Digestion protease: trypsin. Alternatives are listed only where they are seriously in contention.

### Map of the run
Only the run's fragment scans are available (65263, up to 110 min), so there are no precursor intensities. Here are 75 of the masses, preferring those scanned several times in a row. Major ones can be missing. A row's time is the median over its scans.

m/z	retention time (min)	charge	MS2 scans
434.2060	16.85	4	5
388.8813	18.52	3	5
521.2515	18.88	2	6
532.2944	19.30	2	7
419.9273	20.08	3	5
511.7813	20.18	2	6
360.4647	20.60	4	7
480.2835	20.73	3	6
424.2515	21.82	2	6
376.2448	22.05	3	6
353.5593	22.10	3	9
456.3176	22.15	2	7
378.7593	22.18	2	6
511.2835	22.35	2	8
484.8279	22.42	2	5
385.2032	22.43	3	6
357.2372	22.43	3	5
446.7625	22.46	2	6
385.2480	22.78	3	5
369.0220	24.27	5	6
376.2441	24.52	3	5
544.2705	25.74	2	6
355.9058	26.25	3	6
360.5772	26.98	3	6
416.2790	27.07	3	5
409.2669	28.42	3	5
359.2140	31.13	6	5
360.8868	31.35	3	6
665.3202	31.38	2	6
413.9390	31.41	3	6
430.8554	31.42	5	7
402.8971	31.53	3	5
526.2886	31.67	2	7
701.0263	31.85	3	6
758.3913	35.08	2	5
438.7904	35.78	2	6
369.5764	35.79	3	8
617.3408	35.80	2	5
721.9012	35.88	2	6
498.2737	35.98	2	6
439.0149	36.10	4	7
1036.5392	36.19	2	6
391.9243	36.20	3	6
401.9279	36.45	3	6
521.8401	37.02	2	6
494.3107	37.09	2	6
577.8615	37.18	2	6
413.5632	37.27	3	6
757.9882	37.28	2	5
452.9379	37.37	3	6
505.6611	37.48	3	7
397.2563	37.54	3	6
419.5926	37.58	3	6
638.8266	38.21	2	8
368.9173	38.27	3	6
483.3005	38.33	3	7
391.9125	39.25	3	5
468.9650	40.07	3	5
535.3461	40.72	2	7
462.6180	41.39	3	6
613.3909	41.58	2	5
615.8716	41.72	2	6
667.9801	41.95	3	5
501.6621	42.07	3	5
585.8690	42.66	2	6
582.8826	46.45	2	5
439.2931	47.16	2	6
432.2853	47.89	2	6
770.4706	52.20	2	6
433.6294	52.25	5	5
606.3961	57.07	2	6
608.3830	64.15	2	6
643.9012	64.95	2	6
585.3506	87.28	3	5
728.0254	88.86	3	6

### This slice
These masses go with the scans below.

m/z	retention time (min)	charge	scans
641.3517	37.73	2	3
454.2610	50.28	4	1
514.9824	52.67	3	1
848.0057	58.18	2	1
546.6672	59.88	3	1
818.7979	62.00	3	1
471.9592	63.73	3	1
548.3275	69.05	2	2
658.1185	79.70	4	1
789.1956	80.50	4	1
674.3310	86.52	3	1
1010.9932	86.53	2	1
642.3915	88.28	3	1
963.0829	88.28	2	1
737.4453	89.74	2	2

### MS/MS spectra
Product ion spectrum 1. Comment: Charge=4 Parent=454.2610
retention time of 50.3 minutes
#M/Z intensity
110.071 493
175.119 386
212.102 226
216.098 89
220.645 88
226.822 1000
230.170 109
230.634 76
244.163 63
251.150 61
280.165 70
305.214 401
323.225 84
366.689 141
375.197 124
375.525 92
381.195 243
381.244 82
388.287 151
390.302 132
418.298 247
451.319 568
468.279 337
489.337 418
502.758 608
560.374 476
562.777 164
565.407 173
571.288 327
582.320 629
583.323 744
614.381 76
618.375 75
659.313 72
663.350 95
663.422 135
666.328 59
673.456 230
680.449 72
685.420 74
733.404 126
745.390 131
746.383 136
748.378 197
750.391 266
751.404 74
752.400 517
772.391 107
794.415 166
Proposed sequence: (tmtpro)-IAALHSQLTDRER
How sure: 0.99
Not ruled out: none close
Peak labels:
- 175.119: y1+
- 230.634: y3++
- 502.758: y8++
- 571.288: y9++
- 381.195: y9+++
- 663.350: y11++
- 418.298: b1+
- 489.337: b2+
- 560.374: b3+
- 673.456: b4+
- 659.313: y5-NH3+
- 772.391: y6-NH3+
- 562.777: y9-NH3++
- 390.302: a1+
- 110.071: immonium H
- 305.214: intact tag

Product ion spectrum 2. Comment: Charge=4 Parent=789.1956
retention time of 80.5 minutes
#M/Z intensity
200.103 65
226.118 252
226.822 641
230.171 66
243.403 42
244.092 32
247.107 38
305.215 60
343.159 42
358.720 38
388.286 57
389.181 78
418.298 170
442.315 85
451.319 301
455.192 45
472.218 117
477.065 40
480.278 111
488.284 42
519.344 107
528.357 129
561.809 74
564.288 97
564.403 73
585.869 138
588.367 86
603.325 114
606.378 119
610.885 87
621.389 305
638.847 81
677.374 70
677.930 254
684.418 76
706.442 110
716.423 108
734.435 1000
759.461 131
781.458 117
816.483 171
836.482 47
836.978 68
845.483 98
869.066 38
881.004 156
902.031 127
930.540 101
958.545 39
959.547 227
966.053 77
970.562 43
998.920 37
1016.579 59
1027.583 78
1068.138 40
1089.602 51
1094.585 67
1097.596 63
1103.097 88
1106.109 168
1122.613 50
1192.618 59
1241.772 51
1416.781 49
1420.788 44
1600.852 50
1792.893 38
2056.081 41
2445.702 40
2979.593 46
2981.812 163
Proposed sequence: (tmtpro)-ITSQPQYTAVENYIADTAK(tmtpro)K(tmtpro)
How sure: 0.99
Not ruled out: none close
Peak labels:
- 451.319: y1+
- 442.315: y2++
- 528.357: y4++
- 585.869: y5++
- 1241.772: y6+
- 621.389: y6++
- 677.930: y7++
- 759.461: y8++
- 816.483: y9++
- 881.004: y10++
- 930.540: y11++
- 966.053: y12++
- 1016.579: y13++
- 418.298: b1+
- 519.344: b2+
- 606.378: b3+
- 734.435: b4+
- 959.547: b6+
- 1122.613: b7+
- 1089.602: y14-NH3++
- 588.367: b3-H2O+
- 716.423: b4-H2O+
- 706.442: a4+
- 226.118: internal QP
- 244.092: internal EN
- 343.159: internal VEN
- 389.181: internal PQY
- 305.215: intact tag

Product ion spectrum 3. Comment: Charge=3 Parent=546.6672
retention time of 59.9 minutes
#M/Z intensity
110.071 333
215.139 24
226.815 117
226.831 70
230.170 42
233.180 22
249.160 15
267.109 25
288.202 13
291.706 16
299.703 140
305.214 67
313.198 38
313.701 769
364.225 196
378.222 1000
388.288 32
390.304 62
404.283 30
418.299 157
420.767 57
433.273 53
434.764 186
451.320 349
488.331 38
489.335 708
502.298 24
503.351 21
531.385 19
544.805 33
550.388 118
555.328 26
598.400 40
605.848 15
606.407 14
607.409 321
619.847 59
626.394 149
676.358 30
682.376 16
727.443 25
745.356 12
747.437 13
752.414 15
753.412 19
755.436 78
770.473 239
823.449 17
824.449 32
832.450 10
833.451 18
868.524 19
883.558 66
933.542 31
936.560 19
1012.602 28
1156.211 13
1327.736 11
Proposed sequence: (tmtpro)-IAHELYGVK(tmtpro)
How sure: 0.99
Not ruled out: none close
Peak labels:
- 451.320: y1+
- 550.388: y2+
- 607.409: y3+
- 770.473: y4+
- 883.558: y5+
- 1012.602: y6+
- 418.299: b1+
- 489.335: b2+
- 626.394: b3+
- 313.701: b3++
- 755.436: b4+
- 378.222: b4++
- 868.524: b5+
- 434.764: b5++
- 544.805: b7++
- 390.304: a1+
- 598.400: a3+
- 727.443: a4+
- 267.109: internal HE
- 110.071: immonium H
- 305.214: intact tag

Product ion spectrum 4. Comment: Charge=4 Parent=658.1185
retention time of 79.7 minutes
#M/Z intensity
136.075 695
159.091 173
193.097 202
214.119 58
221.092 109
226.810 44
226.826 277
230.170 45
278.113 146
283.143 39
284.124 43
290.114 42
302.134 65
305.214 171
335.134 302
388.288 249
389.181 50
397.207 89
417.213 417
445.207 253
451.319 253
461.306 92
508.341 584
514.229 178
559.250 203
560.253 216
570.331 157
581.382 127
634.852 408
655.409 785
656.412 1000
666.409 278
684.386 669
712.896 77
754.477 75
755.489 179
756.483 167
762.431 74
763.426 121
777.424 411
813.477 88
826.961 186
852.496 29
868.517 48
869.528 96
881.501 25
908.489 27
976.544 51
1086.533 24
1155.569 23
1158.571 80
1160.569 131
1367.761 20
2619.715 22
Proposed sequence: (tmtpro)-TK(tmtpro)EGDEVWVYFSQK(tmtpro) at M+1
How sure: 0.99
Not ruled out: none close
Peak labels:
- 451.319: y1+
- 666.409: y3+
- 813.477: y4+
- 976.544: y5+
- 570.331: b5++
- 634.852: b6++
- 1367.761: b7+
- 684.386: b7++
- 777.424: b8++
- 826.961: b9++
- 908.489: b10++
- 136.075: immonium Y
- 159.091: immonium W
- 305.214: intact tag

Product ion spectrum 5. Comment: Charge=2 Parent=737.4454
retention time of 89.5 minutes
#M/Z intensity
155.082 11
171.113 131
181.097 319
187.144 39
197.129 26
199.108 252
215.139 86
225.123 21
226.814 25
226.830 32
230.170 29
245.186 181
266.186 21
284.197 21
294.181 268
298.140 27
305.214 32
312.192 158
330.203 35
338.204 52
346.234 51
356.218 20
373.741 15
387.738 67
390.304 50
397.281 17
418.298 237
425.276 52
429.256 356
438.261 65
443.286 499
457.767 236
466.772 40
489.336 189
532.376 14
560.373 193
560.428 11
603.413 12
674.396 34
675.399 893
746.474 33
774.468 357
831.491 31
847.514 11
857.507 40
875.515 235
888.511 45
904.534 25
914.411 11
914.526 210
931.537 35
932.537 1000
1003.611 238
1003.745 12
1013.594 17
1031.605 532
Proposed sequence: (tmtpro)-LAADVTGVPTLL
How sure: 0.99
Not ruled out: none close
Peak labels:
- 245.186: y2+
- 346.234: y3+
- 443.286: y4+
- 914.526: y9+
- 418.298: b1+
- 489.336: b2+
- 560.373: b3+
- 675.399: b4+
- 774.468: b5+
- 875.515: b6+
- 932.537: b7+
- 1031.605: b8+
- 425.276: y4-H2O+
- 857.507: b6-H2O+
- 1013.594: b8-H2O+
- 390.304: a1+
- 532.376: a3+
- 746.474: a5+
- 1003.611: a8+
- 171.113: internal PT-CO
- 181.097: internal PT-H2O
- 187.144: internal TL-CO
- 197.129: internal VP
- 199.108: internal PT
- 215.139: internal TL
- 294.181: internal PTL-H2O
- 312.192: internal PTL
- 305.214: intact tag

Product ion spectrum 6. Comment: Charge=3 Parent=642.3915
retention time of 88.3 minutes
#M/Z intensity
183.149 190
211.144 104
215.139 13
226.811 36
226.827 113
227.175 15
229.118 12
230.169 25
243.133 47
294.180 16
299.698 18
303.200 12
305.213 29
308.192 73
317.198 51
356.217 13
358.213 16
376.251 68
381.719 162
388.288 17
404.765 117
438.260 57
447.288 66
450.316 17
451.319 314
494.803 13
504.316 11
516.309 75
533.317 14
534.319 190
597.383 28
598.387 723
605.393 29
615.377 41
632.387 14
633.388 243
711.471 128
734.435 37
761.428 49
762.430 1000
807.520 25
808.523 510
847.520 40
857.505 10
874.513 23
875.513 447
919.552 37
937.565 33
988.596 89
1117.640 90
Proposed sequence: (tmtpro)-AASVELLEPIFK(tmtpro)
How sure: 0.99
Not ruled out: none close
Peak labels:
- 451.319: y1+
- 598.387: y2+
- 299.698: y2++
- 711.471: y3+
- 808.523: y4+
- 404.765: y4++
- 937.565: y5+
- 376.251: b1+
- 447.288: b2+
- 534.319: b3+
- 633.388: b4+
- 762.430: b5+
- 875.513: b6+
- 988.596: b7+
- 1117.640: b8+
- 919.552: y5-H2O+
- 516.309: b3-H2O+
- 615.377: b4-H2O+
- 857.505: b6-H2O+
- 605.393: a4+
- 734.435: a5+
- 847.520: a6+
- 183.149: internal PI-CO
- 211.144: internal PI
- 215.139: internal EL-CO
- 227.175: internal LL
- 229.118: internal VE
- 243.133: internal EL
- 356.217: internal ELL
- 358.213: internal PIF
- 305.213: intact tag

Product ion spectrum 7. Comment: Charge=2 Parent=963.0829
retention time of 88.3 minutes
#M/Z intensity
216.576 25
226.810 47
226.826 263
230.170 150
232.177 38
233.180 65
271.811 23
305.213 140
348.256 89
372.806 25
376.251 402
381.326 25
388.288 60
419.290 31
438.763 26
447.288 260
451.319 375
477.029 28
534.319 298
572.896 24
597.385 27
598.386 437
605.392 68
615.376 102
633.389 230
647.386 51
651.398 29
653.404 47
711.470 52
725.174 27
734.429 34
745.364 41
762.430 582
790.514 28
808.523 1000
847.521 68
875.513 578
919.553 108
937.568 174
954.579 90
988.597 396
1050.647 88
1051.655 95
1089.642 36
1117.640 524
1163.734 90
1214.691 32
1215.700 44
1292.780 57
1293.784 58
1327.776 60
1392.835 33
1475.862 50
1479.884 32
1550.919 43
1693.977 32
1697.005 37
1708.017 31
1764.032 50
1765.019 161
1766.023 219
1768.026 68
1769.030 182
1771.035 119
The same neutral mass as scan 6, at another charge and at about the same time. The peaks in common include that scan's b6+, b7+, b8+, y1+, y2+, y3+, y4+ and y5+.
Proposed sequence: (tmtpro)-AASVELLEPIFK(tmtpro)
How sure: 0.99
Not ruled out: none close
Peak labels:
- 451.319: y1+
- 598.386: y2+
- 711.470: y3+
- 808.523: y4+
- 937.568: y5+
- 1050.647: y6+
- 1163.734: y7+
- 1292.780: y8+
- 376.251: b1+
- 447.288: b2+
- 534.319: b3+
- 633.389: b4+
- 762.430: b5+
- 875.513: b6+
- 988.597: b7+
- 1117.640: b8+
- 1214.691: b9+
- 1327.776: b10+
- 790.514: y4-H2O+
- 919.553: y5-H2O+
- 615.376: b4-H2O+
- 348.256: a1+
- 419.290: a2+
- 605.392: a4+
- 847.521: a6+
- 1089.642: a8+
- 305.213: intact tag
- 1051.655: y6+ isotope
- 1215.700: b9+ isotope
- 1293.784: y8+ isotope

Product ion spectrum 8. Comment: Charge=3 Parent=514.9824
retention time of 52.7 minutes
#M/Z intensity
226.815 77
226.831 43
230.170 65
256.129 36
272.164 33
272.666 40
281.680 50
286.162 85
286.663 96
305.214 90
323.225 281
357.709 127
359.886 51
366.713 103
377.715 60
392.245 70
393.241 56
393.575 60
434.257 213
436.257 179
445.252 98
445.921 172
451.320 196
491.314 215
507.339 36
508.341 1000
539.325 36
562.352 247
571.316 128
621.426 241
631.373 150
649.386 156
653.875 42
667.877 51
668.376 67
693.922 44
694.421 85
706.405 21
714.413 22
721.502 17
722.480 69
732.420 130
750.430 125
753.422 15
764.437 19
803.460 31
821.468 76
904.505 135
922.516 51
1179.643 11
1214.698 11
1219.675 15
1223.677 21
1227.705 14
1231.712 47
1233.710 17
Proposed sequence: (tmtpro)-SVASTATLGK(tmtpro)
How sure: 0.99
Not ruled out: none close
Peak labels:
- 451.320: y1+
- 508.341: y2+
- 621.426: y3+
- 722.480: y4+
- 392.245: b1+
- 491.314: b2+
- 562.352: b3+
- 649.386: b4+
- 750.430: b5+
- 821.468: b6+
- 922.516: b7+
- 631.373: b4-H2O+
- 732.420: b5-H2O+
- 803.460: b6-H2O+
- 904.505: b7-H2O+
- 305.214: intact tag

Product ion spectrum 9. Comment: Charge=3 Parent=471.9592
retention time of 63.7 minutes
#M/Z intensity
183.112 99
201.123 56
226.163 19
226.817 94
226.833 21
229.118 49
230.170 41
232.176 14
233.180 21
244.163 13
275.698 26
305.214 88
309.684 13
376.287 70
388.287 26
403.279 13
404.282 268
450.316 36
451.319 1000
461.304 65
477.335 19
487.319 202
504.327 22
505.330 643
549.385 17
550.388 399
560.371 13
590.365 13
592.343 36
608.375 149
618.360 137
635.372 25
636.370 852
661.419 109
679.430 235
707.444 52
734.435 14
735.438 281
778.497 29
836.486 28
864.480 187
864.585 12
Proposed sequence: (tmtpro)-VTMVEVK(tmtpro)
How sure: 0.99
Not ruled out: none close
Peak labels:
- 451.319: y1+
- 226.163: y1++
- 550.388: y2+
- 275.698: y2++
- 679.430: y3+
- 778.497: y4+
- 404.282: b1+
- 505.330: b2+
- 636.370: b3+
- 735.438: b4+
- 864.480: b5+
- 661.419: y3-H2O+
- 487.319: b2-H2O+
- 618.360: b3-H2O+
- 376.287: a1+
- 477.335: a2+
- 608.375: a3+
- 707.444: a4+
- 836.486: a5+
- 201.123: internal VE-CO
- 229.118: internal VE
- 305.214: intact tag

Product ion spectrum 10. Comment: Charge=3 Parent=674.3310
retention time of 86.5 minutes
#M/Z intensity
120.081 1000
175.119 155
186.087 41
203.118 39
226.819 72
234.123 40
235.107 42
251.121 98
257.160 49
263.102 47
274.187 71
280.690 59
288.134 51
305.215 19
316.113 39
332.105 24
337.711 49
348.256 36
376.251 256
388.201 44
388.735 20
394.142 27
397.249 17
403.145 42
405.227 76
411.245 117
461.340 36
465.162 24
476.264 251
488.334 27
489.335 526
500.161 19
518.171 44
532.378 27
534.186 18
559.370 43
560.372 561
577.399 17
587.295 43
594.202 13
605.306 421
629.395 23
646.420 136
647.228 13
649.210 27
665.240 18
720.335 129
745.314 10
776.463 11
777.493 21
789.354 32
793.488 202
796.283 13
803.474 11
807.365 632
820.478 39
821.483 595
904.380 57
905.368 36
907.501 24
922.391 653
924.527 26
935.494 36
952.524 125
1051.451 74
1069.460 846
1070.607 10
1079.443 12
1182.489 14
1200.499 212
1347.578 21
Proposed sequence: (tmtpro)-ALANFMFDSDEAMVR
How sure: 0.99
Not ruled out: none close
Peak labels:
- 175.119: y1+
- 274.187: y2+
- 405.227: y3+
- 203.118: y3++
- 476.264: y4+
- 605.306: y5+
- 720.335: y6+
- 807.365: y7+
- 922.391: y8+
- 1069.460: y9+
- 1200.499: y10+
- 1347.578: y11+
- 376.251: b1+
- 489.335: b2+
- 560.372: b3+
- 821.483: b5+
- 952.524: b6+
- 257.160: y2-NH3+
- 388.201: y3-NH3+
- 587.295: y5-H2O+
- 789.354: y7-H2O+
- 904.380: y8-H2O+
- 905.368: y8-NH3+
- 1051.451: y9-H2O+
- 1182.489: y10-H2O+
- 803.474: b5-H2O+
- 935.494: b6-NH3+
- 348.256: a1+
- 461.340: a2+
- 532.378: a3+
- 793.488: a5+
- 924.527: a6+
- 186.087: internal AN
- 235.107: internal FD-CO
- 263.102: internal FD
- 316.113: internal DEA
- 394.142: internal MFD
- 403.145: internal SDEA
- 465.162: internal FDSD
- 120.081: immonium F
- 305.215: intact tag

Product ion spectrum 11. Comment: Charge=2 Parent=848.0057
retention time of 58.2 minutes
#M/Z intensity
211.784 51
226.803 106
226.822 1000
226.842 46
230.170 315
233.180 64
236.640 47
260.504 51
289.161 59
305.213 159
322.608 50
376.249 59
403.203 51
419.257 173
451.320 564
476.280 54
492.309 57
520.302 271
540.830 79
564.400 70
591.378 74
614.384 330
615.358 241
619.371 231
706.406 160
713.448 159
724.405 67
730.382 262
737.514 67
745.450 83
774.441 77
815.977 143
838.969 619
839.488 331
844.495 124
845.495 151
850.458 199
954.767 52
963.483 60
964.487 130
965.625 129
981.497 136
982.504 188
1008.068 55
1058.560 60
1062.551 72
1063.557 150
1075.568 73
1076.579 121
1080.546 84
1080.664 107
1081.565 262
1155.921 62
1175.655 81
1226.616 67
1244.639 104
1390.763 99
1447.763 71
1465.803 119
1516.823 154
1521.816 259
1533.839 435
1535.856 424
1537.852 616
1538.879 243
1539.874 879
Proposed sequence: (tmtpro)-K(tmtpro)LDDVLNNR
How sure: 0.90
Not ruled out: none close
Peak labels:
- 289.161: y2+
- 403.203: y3+
- 615.358: y5+
- 730.382: y6+
- 737.514: b1+
- 965.625: b3+
- 540.830: b4++
- 839.488: precursor-NH3++
- 305.213: intact tag

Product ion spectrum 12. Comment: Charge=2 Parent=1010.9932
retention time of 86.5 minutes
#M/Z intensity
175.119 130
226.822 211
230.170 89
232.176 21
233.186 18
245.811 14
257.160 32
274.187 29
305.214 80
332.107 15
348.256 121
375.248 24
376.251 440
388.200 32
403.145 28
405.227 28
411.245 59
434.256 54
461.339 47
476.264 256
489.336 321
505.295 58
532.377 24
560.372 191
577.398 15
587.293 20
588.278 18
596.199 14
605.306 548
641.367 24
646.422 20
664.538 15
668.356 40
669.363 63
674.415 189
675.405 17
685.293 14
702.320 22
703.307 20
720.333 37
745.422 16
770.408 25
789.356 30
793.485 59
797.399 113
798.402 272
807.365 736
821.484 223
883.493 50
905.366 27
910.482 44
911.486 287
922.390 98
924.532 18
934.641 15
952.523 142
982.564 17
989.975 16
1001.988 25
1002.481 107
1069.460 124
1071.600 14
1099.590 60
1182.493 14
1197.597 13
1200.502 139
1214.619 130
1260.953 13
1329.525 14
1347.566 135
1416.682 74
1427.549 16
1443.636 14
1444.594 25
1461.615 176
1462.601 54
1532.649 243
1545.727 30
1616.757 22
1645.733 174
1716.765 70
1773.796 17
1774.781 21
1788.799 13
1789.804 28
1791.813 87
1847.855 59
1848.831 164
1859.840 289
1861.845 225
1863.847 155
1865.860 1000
The same neutral mass as scan 10, at another charge and at about the same time. Recurring here: scan 10's y4+, y5+, y6+, y7+, y8+, y9+, y10+ and y11+.
Proposed sequence: (tmtpro)-ALANFMFDSDEAMVR
How sure: 0.99
Not ruled out: none close
Peak labels:
- 175.119: y1+
- 274.187: y2+
- 405.227: y3+
- 476.264: y4+
- 605.306: y5+
- 720.333: y6+
- 807.365: y7+
- 922.390: y8+
- 1069.460: y9+
- 1200.502: y10+
- 1347.566: y11+
- 1461.615: y12+
- 1532.649: y13+
- 1645.733: y14+
- 376.251: b1+
- 489.336: b2+
- 560.372: b3+
- 674.415: b4+
- 821.484: b5+
- 952.523: b6+
- 1099.590: b7+
- 1214.619: b8+
- 1416.682: b10+
- 1545.727: b11+
- 1616.757: b12+
- 257.160: y2-NH3+
- 388.200: y3-NH3+
- 587.293: y5-H2O+
- 588.278: y5-NH3+
- 702.320: y6-H2O+
- 703.307: y6-NH3+
- 789.356: y7-H2O+
- 905.366: y8-NH3+
- 1182.493: y10-H2O+
- 1444.594: y12-NH3+
- 1197.597: b8-NH3+
- 348.256: a1+
- 461.339: a2+
- 532.377: a3+
- 646.422: a4+
- 793.485: a5+
- 924.532: a6+
- 1071.600: a7+
- 1001.988: precursor-H2O++
- 1002.481: precursor-NH3++
- 332.107: internal SDE
- 403.145: internal SDEA
- 305.214: intact tag

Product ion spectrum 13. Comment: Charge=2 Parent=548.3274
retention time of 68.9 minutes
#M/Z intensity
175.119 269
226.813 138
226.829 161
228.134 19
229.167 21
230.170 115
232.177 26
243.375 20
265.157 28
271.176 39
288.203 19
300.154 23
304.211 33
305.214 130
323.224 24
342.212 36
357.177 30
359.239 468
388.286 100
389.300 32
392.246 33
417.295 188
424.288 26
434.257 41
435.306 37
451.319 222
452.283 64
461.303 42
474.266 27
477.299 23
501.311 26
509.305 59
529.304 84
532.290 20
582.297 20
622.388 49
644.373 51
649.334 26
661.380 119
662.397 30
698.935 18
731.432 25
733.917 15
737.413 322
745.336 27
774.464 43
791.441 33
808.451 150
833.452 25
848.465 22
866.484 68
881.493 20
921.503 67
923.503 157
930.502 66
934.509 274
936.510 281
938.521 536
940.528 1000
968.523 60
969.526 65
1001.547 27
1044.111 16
Proposed sequence: (tmtpro)-FGIDALR
How sure: 0.99
Not ruled out: none close
Peak labels:
- 175.119: y1+
- 288.203: y2+
- 359.239: y3+
- 474.266: y4+
- 644.373: y6+
- 452.283: b1+
- 509.305: b2+
- 622.388: b3+
- 737.413: b4+
- 808.451: b5+
- 271.176: y2-NH3+
- 342.212: y3-NH3+
- 424.288: a1+
- 300.154: internal IDA
- 357.177: internal GIDA
- 305.214: intact tag

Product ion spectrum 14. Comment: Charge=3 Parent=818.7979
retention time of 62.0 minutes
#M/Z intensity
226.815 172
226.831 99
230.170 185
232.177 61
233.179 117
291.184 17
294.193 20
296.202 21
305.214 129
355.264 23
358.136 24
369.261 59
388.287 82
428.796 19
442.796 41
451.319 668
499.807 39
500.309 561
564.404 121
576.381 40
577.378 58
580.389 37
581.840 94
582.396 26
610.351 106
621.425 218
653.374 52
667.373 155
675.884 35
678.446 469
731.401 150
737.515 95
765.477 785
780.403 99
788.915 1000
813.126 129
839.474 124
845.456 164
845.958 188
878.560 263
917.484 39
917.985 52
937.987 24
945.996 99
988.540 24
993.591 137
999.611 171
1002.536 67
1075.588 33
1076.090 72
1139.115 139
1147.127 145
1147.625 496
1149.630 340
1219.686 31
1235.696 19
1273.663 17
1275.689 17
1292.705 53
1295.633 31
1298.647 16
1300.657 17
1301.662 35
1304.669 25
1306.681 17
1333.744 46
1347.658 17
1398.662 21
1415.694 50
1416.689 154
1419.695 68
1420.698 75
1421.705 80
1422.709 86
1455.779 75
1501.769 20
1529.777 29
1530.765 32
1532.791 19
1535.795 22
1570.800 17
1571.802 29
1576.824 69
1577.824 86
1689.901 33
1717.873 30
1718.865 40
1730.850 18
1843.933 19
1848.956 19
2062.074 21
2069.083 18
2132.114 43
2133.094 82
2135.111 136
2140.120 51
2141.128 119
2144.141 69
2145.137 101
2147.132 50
Proposed sequence: (tmtpro)-K(tmtpro)FDYGNQDISGGIK(tmtpro)
How sure: 0.99
Not ruled out: none close
Peak labels:
- 451.319: y1+
- 564.404: y2+
- 621.425: y3+
- 678.446: y4+
- 765.477: y5+
- 878.560: y6+
- 993.591: y7+
- 1235.696: y9+
- 1292.705: y10+
- 1455.779: y11+
- 1570.800: y12+
- 1717.873: y13+
- 737.515: b1+
- 369.261: b1++
- 442.796: b2++
- 999.611: b3+
- 500.309: b3++
- 581.840: b4++
- 1219.686: b5+
- 610.351: b5++
- 1333.744: b6+
- 667.373: b6++
- 731.401: b7++
- 1576.824: b8+
- 788.915: b8++
- 1689.901: b9+
- 845.456: b9++
- 917.484: b11++
- 945.996: b12++
- 1002.536: b13++
- 1275.689: y10-NH3+
- 780.403: b8-NH3++
- 813.126: precursor-NH3+++
- 358.136: internal NQD
- 305.214: intact tag
- 845.958: b9++ isotope
- 917.985: b11++ isotope
- 1571.802: y12+ isotope
- 1577.824: b8+ isotope
- 1718.865: y13+ isotope

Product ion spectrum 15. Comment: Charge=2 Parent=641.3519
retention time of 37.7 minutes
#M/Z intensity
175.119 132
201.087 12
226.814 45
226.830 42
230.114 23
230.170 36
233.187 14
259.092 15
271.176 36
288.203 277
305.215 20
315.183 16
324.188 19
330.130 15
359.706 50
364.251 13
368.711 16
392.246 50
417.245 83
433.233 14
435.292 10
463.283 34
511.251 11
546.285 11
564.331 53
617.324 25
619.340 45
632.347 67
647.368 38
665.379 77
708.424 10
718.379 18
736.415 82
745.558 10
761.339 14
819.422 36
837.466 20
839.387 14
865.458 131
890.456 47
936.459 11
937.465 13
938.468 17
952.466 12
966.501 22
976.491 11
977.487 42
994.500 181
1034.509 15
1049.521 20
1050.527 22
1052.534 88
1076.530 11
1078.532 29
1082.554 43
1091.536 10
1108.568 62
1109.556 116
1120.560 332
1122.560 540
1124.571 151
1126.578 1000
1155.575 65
Proposed sequence: (tmtpro)-SATTAEELR
How sure: 0.99
Not ruled out: none close
Peak labels:
- 175.119: y1+
- 288.203: y2+
- 417.245: y3+
- 546.285: y4+
- 617.324: y5+
- 718.379: y6+
- 819.422: y7+
- 890.456: y8+
- 392.246: b1+
- 463.283: b2+
- 564.331: b3+
- 665.379: b4+
- 736.415: b5+
- 865.458: b6+
- 994.500: b7+
- 271.176: y2-NH3+
- 647.368: b4-H2O+
- 976.491: b7-H2O+
- 364.251: a1+
- 435.292: a2+
- 708.424: a5+
- 837.466: a6+
- 966.501: a7+
- 632.347: precursor-H2O++
- 330.130: internal AEE
- 305.215: intact tag

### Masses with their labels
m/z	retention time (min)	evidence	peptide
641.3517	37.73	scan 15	(tmtpro)-SATTAEELR
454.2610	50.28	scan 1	(tmtpro)-IAALHSQLTDRER
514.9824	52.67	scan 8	(tmtpro)-SVASTATLGK(tmtpro)
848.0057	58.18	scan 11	(tmtpro)-K(tmtpro)LDDVLNNR
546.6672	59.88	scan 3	(tmtpro)-IAHELYGVK(tmtpro)
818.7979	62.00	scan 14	(tmtpro)-K(tmtpro)FDYGNQDISGGIK(tmtpro)
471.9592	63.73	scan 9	(tmtpro)-VTMVEVK(tmtpro)
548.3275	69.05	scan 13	(tmtpro)-FGIDALR
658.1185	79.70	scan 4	(tmtpro)-TK(tmtpro)EGDEVWVYFSQK(tmtpro) at M+1
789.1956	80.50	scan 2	(tmtpro)-ITSQPQYTAVENYIADTAK(tmtpro)K(tmtpro)
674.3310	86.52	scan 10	(tmtpro)-ALANFMFDSDEAMVR
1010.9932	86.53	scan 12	(tmtpro)-ALANFMFDSDEAMVR
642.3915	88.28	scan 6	(tmtpro)-AASVELLEPIFK(tmtpro)
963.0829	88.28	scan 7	(tmtpro)-AASVELLEPIFK(tmtpro)
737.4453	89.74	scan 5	(tmtpro)-LAADVTGVPTLL